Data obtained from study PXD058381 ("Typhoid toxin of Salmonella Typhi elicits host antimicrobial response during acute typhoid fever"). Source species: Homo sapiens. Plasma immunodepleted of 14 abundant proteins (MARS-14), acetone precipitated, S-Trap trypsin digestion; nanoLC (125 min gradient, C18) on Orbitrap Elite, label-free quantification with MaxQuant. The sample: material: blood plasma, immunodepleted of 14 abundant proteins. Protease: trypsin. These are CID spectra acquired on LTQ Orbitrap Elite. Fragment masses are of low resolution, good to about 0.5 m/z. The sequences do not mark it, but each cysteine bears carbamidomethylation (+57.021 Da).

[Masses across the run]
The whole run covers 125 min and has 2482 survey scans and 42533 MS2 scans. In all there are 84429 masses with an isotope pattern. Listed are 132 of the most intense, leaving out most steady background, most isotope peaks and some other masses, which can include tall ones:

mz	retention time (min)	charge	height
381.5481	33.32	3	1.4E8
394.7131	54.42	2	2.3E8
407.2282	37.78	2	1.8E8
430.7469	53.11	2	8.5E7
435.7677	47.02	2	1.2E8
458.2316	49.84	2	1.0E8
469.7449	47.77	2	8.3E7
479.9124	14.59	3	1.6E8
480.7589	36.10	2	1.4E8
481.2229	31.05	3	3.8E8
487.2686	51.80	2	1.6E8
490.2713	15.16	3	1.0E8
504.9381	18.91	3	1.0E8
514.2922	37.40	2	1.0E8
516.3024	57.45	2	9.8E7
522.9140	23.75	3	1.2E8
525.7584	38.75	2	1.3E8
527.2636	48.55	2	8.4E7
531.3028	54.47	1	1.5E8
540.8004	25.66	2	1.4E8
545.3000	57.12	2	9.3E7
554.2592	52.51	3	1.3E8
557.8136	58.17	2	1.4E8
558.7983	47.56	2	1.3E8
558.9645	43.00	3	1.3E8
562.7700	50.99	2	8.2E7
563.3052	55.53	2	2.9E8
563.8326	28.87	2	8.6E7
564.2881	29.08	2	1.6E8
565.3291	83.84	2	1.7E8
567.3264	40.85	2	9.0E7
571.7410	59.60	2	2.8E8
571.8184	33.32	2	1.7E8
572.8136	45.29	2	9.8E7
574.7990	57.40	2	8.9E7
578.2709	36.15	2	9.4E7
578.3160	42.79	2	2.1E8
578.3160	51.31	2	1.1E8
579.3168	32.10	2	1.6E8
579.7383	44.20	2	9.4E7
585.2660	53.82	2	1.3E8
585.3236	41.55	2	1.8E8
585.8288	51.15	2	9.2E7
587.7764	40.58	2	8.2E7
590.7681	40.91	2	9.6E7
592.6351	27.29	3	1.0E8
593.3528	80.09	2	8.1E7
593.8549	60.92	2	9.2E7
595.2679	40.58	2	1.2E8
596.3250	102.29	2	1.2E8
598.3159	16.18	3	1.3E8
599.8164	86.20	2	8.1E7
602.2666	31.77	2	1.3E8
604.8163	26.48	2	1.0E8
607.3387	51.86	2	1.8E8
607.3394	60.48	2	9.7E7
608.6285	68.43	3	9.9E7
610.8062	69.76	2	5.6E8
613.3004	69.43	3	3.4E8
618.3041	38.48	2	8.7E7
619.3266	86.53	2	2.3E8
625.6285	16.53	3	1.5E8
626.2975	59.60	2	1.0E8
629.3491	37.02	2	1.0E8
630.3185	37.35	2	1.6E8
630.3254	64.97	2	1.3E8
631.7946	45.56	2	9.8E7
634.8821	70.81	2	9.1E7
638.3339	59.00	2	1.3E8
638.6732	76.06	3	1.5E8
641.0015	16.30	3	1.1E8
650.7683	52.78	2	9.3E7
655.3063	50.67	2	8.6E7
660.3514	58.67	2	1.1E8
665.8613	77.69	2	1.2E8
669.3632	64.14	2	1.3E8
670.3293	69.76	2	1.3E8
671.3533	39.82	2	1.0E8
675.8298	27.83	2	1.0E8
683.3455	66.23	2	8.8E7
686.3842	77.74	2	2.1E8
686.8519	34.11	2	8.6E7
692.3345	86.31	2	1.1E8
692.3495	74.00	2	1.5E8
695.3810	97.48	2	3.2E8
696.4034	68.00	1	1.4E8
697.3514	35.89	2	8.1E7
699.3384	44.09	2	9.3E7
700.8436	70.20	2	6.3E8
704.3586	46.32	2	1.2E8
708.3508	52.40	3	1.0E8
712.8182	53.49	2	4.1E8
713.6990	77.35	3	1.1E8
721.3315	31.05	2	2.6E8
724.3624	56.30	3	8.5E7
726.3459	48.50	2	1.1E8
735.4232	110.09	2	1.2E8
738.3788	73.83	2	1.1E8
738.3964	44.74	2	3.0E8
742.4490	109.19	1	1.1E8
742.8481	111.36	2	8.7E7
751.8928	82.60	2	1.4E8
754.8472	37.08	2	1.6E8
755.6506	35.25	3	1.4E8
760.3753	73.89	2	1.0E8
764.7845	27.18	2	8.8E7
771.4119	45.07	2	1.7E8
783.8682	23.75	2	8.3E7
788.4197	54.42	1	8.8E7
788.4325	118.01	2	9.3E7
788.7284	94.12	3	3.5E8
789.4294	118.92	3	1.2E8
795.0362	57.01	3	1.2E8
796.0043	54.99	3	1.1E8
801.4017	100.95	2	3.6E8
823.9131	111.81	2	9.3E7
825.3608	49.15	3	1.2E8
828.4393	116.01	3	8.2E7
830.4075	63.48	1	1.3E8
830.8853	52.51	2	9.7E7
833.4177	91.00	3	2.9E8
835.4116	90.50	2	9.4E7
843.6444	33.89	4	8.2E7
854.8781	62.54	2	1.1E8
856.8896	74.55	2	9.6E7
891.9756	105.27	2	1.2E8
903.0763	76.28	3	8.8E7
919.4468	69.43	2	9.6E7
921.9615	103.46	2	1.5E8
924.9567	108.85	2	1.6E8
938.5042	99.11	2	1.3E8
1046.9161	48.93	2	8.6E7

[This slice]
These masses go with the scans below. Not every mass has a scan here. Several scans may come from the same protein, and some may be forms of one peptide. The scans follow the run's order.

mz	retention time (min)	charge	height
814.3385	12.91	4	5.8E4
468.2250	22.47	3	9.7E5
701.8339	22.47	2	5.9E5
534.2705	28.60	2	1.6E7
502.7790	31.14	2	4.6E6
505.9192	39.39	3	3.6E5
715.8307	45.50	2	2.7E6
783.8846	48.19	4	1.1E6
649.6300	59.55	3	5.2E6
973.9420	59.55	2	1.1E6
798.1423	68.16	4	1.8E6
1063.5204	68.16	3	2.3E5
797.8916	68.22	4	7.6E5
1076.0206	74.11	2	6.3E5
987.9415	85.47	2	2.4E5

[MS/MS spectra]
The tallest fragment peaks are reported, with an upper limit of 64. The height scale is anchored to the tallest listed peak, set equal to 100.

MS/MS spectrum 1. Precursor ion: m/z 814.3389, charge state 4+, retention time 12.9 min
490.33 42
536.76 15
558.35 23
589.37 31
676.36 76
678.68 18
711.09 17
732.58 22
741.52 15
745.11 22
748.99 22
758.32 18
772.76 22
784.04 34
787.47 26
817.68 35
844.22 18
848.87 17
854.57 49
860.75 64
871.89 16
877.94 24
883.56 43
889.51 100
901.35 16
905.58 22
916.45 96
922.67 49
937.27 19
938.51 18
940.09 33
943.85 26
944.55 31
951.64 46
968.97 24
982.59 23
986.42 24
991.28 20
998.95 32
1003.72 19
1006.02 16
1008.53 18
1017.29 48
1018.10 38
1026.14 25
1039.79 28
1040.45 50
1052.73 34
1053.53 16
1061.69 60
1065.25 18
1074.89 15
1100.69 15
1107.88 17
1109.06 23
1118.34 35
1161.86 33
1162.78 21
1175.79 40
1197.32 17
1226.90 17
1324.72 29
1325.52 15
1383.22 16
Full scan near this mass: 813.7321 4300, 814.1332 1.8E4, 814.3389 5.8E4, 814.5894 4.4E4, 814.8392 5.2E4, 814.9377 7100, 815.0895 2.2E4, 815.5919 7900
Suggested sequence: DSGHR(cit)GYSGSQASDSEGHSEDSDTQSVSAQGK
Probability correct: 60%
Next best: DSGHRGYSGSQ(deam)ASDSEGHSEDSDTQSVSAQGK, 20%
These differ only in where the modification sits.
Source protein: Filaggrin (FLG, P20930), a common contaminant
Annotation (first sequence): b26+++ (889.51) | y7 (676.36) | b25+++ (860.75) | y21++ (1061.69) | b27+++ (922.67) | b20++ (1017.29) | b28+++ (951.64) | y5 (490.33) | b23++ (1175.79) | b22++ (1118.34) | b23+++ (784.04) | y6 (589.37) | b26-H2O++ (1324.72) | y8-NH3 (787.47) | y20++ (1026.14) | y19++ (982.59) | b22-H2O++ (1109.06) | y9 (905.58) | b27++ (1383.22) | b9-NH3 or y27+++ (901.35) | b21++ (1074.89)

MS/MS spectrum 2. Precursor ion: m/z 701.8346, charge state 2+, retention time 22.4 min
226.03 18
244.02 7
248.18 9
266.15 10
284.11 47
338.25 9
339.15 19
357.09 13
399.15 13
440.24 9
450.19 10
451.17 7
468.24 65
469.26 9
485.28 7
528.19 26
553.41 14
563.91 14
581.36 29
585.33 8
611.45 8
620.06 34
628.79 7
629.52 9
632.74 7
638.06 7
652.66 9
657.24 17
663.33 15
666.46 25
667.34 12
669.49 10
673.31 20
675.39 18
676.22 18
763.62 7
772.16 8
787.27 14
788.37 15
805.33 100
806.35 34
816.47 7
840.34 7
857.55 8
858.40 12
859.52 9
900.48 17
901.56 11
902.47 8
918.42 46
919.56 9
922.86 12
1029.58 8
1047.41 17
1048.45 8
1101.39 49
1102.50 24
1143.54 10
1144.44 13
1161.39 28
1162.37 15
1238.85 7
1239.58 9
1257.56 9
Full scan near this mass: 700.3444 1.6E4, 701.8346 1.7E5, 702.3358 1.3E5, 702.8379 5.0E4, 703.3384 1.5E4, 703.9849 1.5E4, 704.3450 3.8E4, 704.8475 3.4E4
Suggested sequence: QLNEINYEDHK
Probability correct: 99%
Source protein: Complement factor B (CFB, P00751)
Annotation: y6 (805.33) | b4-NH3 (468.24) | b9-H2O (1101.39) | y2 (284.11) | y7 (918.42) | y6 isotope (806.35) | y9 (1161.39) | y4 (528.19) | b9-H2O isotope (1102.50) | b3-NH3 (339.15) | y8 (1047.41) | y9 isotope (1162.37) | y6-H2O (787.27) | y3 (399.15) | y9-NH3 (1144.44) | b7-NH3 (858.40) | y2-H2O (266.15) | y7 isotope (919.56) | y10-NH3 (1257.56) | b4-NH3 isotope (469.26) | b10-NH3 (1239.58) | y8 isotope (1048.45) | b4 (485.28) | y10++ (638.06)

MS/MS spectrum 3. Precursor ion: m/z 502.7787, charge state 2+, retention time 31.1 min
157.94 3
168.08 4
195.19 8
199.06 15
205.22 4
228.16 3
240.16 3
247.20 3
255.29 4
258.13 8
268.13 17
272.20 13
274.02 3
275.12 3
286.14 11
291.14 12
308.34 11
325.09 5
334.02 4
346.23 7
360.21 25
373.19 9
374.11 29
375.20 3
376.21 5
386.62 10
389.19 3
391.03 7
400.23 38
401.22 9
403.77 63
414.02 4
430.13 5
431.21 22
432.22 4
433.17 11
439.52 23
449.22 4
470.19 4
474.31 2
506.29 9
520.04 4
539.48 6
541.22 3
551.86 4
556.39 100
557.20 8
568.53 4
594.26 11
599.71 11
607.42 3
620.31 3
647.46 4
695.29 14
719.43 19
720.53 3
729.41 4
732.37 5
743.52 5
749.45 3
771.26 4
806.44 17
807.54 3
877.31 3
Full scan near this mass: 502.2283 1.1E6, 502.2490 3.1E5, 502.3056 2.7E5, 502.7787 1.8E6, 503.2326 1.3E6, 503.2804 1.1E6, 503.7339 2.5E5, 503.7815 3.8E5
Suggested sequence: (fo)-VASYGVKPR
Probability correct: 90%
Source protein: Complement factor B (CFB, P00751)
Annotation: y5 (556.39) | y7++ (403.77) | y3 (400.23) | y6++ (360.21) | y8++ (439.52) | b4-H2O (431.21) | y6 (719.43) | b3-H2O (268.13) | y7 (806.44) | b2 (199.06) | y2 (272.20) | b3 (286.14) | b5 (506.29) | y3 isotope (401.22) | a3 (258.13) | y5 isotope (557.20) | b4 (449.22) | b4-H2O isotope (432.22) | y7 isotope (807.54) | y6 isotope (720.53)

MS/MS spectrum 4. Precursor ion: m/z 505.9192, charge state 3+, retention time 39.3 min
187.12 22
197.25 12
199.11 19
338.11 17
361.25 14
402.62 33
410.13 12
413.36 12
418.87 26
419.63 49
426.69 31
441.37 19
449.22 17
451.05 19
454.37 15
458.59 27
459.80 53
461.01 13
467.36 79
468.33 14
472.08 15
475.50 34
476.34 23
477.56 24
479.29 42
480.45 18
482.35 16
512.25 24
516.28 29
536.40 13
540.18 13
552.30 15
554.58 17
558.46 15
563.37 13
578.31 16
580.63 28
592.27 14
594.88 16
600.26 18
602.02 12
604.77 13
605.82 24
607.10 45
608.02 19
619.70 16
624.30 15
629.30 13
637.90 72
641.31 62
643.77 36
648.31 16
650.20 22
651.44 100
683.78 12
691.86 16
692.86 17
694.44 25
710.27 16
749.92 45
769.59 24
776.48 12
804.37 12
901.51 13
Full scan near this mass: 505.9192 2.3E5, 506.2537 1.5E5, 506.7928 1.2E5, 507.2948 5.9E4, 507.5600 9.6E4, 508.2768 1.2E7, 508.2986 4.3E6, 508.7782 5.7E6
Suggested sequence: QLNEINYEDHKL
Probability correct: 99%
Source protein: Complement factor B (CFB, P00751)
Annotation: y10++ (637.90) | y5 (641.31) | y7++ (459.80) | y6++ (402.62) | y8++ (516.28) | y11++ or b6-H2O (694.44) | y4 (512.25) | b11++ (692.86) | b3-H2O (338.11) | y5-NH3 (624.30) | y6 (804.37)

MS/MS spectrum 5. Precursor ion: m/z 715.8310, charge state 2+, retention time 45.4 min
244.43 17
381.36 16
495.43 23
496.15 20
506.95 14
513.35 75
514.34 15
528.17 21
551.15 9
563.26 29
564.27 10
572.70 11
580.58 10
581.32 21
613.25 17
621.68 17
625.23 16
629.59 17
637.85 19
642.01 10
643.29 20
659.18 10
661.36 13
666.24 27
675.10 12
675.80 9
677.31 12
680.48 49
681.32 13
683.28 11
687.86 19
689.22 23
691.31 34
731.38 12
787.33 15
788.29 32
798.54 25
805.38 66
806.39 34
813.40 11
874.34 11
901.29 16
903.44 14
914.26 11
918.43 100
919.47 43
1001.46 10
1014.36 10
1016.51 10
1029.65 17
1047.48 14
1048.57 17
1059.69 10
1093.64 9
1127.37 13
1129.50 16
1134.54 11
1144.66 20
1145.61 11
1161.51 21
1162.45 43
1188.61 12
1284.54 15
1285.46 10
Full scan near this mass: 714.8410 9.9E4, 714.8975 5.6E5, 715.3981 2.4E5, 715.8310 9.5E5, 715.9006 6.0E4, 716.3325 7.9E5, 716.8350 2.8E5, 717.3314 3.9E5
Compared with scan 2, the neutral mass is about 27.99 Da heavier. Shared peaks include that scan's y4, y6, y7, y8, y9 and y10++. Moved by the same mass: that scan's b4 to 513.35.
Suggested sequence: (fo)-QLNEINYEDHK
Probability correct: 90%
Source protein: Complement factor B (CFB, P00751)
Annotation: y7 (918.43) | b4 (513.35) | y6 (805.38) | y7 isotope (919.47) | y6 isotope (806.39) | y5 (691.31) | y6-NH3 (788.29) | y9++ (581.32) | y9 (1161.51) | y4 (528.17) | b4-NH3 (496.15) | y10++ (637.85) | b9-H2O (1129.50) | b10 (1284.54) | y6-H2O (787.33) | b4 isotope (514.34) | b7 (903.44) | y8 (1047.48) | b8-H2O (1014.36) | b10 isotope (1285.46)

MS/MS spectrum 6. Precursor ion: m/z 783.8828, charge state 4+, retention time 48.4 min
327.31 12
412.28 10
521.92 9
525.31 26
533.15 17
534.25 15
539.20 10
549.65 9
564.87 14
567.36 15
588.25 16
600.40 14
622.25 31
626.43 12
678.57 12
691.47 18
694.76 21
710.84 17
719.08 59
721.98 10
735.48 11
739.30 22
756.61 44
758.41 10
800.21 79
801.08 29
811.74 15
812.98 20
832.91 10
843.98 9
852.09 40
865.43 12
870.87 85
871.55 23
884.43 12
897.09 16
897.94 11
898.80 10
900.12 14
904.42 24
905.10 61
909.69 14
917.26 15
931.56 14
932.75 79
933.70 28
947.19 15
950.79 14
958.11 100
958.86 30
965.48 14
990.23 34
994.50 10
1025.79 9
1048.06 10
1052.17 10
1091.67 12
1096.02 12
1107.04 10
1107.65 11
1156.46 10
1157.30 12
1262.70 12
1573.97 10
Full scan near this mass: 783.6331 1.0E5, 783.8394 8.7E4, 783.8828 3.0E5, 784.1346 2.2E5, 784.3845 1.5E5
Suggested sequence: FLCTGGVSPYADPN(deam)TCRGDSGGPLIVHKR
Probability correct: 75%
Source protein: Complement factor B (CFB, P00751), if the peptide is right
Annotation: y27+++ (958.11) | y17++ (932.75) | y22+++ (800.21) | y26+++ (905.10) | y24+++ (852.09) | y17+++ (622.25) | b16++ (871.55) | y16++ (884.43) | b21++ or y20++ (1107.65) | b7 (735.48) | y4 (539.20) | y21++ (1156.46)

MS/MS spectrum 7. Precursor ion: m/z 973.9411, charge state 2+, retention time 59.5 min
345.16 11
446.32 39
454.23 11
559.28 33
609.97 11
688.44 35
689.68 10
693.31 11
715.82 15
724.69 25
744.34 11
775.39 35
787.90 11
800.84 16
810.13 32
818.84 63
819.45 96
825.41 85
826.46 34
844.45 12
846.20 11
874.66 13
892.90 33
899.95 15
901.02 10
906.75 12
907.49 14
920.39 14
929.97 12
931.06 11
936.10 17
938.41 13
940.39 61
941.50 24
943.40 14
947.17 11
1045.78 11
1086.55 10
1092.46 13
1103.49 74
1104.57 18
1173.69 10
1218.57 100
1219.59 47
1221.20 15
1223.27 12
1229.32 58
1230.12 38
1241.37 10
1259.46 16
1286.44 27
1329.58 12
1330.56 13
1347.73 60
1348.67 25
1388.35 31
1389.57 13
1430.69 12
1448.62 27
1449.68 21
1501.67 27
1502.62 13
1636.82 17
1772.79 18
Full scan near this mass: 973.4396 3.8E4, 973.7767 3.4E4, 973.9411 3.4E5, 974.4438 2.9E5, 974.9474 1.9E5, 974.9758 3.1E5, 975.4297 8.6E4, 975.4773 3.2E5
Suggested sequence: YFSTTEDYDHEITGLR
Probability correct: 99%
Source protein: Pancreatic adenocarcinoma up-regulated factor (ZG16B, Q96DA0)
Annotation: y10 (1218.57) | y7 (825.41) | y9 (1103.49) | y14++ (818.84) | y8 (940.39) | y11 (1347.73) | y10 isotope (1219.59) | y4 (446.32) | y13++ (775.39) | y6 (688.44) | y7 isotope (826.46) | y5 (559.28) | y15++ (892.90) | b11 (1388.35) | y12 (1448.62) | b12 (1501.67) | y11 isotope (1348.67) | y8 isotope (941.50) | y12 isotope (1449.68) | b15 (1772.79) | y9 isotope (1104.57) | y14 (1636.82) | b10 (1259.46) | b12 isotope (1502.62) | y11-NH3 (1330.56) | y12-H2O (1430.69) | y11-H2O (1329.58) | b7 (844.45) | y3 (345.16) | y10++ (609.97) | y9-NH3 (1086.55) | b10-H2O (1241.37)

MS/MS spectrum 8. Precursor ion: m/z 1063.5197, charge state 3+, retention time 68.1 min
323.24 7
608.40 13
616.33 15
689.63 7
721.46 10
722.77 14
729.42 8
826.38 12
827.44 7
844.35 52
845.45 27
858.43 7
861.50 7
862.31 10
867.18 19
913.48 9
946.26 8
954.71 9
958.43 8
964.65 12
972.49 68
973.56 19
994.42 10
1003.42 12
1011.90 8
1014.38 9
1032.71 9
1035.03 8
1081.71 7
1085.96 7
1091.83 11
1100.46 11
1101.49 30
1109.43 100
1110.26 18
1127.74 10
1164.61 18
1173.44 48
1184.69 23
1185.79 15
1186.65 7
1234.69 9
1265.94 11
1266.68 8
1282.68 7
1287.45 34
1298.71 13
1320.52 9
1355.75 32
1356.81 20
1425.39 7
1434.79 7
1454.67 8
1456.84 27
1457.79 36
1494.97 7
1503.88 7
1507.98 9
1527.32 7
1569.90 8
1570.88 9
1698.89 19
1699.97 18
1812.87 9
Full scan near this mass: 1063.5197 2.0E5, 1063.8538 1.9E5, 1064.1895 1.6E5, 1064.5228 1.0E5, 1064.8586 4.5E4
Suggested sequence: RPSCDIDKPPPNIELTGNGYNELTGQFR
Probability correct: 99%
Source protein: Complement component C7 (C7, P10643)
Annotation: y20++ (1109.43) | b8 (972.49) | b7 (844.35) | y21++ (1173.44) | y23++ (1287.45) | y12 (1355.75) | b7 isotope (845.45) | y13 (1456.84) | y10 (1184.69) | y12 isotope (1356.81) | y15 (1698.89) | b8 isotope (973.56) | b15++ (867.18) | y15 isotope (1699.97) | y10 isotope (1185.79) | b5 (616.33) | y11 (1298.71) | y5 (608.40) | b7-H2O (826.38) | y8 (964.65) | b18++ or y18-H2O++ (1003.42) | y9 (1127.74) | y6 (721.46) | b27++ or y27-H2O++ (1507.98) | b22++ (1234.69) | y14 isotope (1570.88) | y17-H2O++ (954.71) | b6 (729.42) | y14 (1569.90) | b17++ (946.26) | b23+++ (861.50) | b12++ (689.63) | b3-H2O (323.24)

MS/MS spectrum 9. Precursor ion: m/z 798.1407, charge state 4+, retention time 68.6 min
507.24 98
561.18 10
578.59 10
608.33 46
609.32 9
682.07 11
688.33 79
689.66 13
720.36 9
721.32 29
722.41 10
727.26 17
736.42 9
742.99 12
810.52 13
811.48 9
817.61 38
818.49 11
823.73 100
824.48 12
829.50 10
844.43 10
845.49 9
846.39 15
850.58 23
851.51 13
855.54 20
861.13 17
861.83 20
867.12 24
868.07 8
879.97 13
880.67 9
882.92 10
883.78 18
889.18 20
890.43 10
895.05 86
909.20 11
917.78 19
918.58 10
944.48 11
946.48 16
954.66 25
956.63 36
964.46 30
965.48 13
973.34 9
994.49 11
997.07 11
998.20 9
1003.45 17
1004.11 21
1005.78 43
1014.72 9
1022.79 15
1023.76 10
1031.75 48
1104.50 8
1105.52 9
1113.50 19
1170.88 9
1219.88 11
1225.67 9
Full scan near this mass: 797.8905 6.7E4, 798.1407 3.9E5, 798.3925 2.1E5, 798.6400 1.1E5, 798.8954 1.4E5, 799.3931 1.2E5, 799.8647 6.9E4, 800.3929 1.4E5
Compared with scan 8, this peptide measures about 1.00 Da heavier. Shared peaks include that scan's b7, b15++, y5, y6 and y8.
Suggested sequence: RPSCDIDKPPPNIELTGN(deam)GYNELTGQFR
Probability correct: 50%
Next best: RPSCDIDKPPPN(deam)IELTGNGYNELTGQFR, 20%; RPSCDIDKPPPNIELTGNGYNELTGQFR via the M+1 peak, 15%
Source protein: Complement component C7 (C7, P10643)
Annotation (first sequence): b22+++ (823.73) | y4 (507.24) | b24+++ (895.05) | b19+++ (688.33) | b19++ (1031.75) | y5 (608.33) | y8 (964.46) | y6 (721.32) | b15++ (867.12) | b20++ (1113.50) | b18++ or y18-H2O++ (1003.45) | b14++ (810.52) | y8 isotope (965.48) | y6 isotope (722.41) | b7 (844.43) | y5 isotope (609.32)

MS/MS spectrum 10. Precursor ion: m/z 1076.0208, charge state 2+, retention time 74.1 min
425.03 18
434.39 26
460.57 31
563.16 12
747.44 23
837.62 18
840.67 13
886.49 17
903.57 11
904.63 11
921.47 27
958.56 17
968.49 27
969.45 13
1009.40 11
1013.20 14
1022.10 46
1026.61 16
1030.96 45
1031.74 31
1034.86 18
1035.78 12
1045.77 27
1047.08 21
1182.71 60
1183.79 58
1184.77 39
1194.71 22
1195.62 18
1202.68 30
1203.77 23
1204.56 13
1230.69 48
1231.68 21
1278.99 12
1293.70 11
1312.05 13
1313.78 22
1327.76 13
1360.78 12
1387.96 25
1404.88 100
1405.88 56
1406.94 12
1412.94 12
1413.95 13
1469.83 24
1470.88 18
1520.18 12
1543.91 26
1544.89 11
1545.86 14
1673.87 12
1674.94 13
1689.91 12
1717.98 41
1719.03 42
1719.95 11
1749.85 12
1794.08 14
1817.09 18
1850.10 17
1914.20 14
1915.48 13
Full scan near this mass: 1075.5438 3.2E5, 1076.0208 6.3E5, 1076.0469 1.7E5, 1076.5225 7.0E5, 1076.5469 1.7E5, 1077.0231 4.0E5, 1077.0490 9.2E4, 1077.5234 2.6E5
Suggested sequence: (fo)-YGQTIRPICLPCTEGTTR
Probability correct: 35%
Source protein: Complement factor B (CFB, P00751), if the peptide is right
Annotation: y12 (1404.88) | y12 isotope (1405.88) | b10 (1230.69) | b14 isotope (1719.03) | b14 (1717.98) | y8 (921.47) | y4 (434.39) | y13-NH3 (1543.91) | b12-H2O (1469.83) | b6 (747.44) | y10 (1194.71) | b10 isotope (1231.68) | b12-H2O isotope (1470.88) | y9 (1034.86) | y14++ (837.62) | y10 isotope (1195.62) | y14 isotope (1674.94) | b11 (1327.76) | a14 (1689.91) | y9 isotope (1035.78) | y14 (1673.87) | y8-H2O (903.57) | y13-NH3 isotope (1544.89)

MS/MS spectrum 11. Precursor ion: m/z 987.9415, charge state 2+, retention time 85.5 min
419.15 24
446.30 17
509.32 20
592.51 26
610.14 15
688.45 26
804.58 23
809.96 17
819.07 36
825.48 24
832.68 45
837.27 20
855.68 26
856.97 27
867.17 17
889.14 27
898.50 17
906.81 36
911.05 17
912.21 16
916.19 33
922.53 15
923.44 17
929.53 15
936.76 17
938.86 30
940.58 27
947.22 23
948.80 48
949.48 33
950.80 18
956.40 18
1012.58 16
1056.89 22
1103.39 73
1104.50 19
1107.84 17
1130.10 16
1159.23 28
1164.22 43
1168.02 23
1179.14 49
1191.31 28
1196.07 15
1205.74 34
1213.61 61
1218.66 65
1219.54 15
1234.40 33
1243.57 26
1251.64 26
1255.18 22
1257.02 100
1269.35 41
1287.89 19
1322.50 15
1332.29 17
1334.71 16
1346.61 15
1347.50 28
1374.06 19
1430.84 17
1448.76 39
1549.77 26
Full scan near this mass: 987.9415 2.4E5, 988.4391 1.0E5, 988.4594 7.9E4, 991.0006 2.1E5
Suggested sequence: YFS(fo)TTEDYDHEITGLR
Probability correct: 40%
Next best: (fo)-YFSTTEDYDHEITGLR, 25%; YFST(fo)TEDYDHEITGLR, 5%
These differ only in where the modification sits.
Source protein: Pancreatic adenocarcinoma up-regulated factor (ZG16B, Q96DA0), if the peptide is right
Annotation (first sequence): y10 (1218.66) | y12 (1448.76) | y15++ (906.81) | y8 (940.58) | y13 (1549.77) | y6 (688.45) | y7 (825.48) | b4-H2O (509.32) | y4 (446.30) | y8-H2O (922.53) | y10 isotope (1219.54)

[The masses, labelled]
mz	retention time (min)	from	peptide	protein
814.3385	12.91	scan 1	DSGHR(cit)GYSGSQASDSEGHSEDSDTQSVSAQGK (site uncertain)	FLG, a contaminant
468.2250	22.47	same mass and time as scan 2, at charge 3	QLNEINYEDHK	CFB
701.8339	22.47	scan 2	QLNEINYEDHK	CFB
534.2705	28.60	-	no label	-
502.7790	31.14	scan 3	(fo)-VASYGVKPR	CFB
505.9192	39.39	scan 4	QLNEINYEDHKL	CFB
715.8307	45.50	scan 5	(fo)-QLNEINYEDHK	CFB
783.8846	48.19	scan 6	FLCTGGVSPYADPN(deam)TCRGDSGGPLIVHKR (uncertain)	CFB, if the peptide is right
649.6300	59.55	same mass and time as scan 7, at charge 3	YFSTTEDYDHEITGLR	ZG16B
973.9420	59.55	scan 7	YFSTTEDYDHEITGLR	ZG16B
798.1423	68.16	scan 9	RPSCDIDKPPPNIELTGN(deam)GYNELTGQFR (modification uncertain)	C7
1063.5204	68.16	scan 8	RPSCDIDKPPPNIELTGNGYNELTGQFR	C7
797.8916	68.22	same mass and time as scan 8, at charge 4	RPSCDIDKPPPNIELTGNGYNELTGQFR	C7
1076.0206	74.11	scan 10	(fo)-YGQTIRPICLPCTEGTTR (only a guess)	CFB, if the peptide is right
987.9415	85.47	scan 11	YFS(fo)TTEDYDHEITGLR (only a guess)	ZG16B, if the peptide is right

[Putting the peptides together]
- Scans 2, 3, 4 and 5: 3 peptides of Complement factor B (CFB, P00751). These scans cover residues 300-308 and 338-349 of its 764 residues. Scans 6 and 10 may belong here too.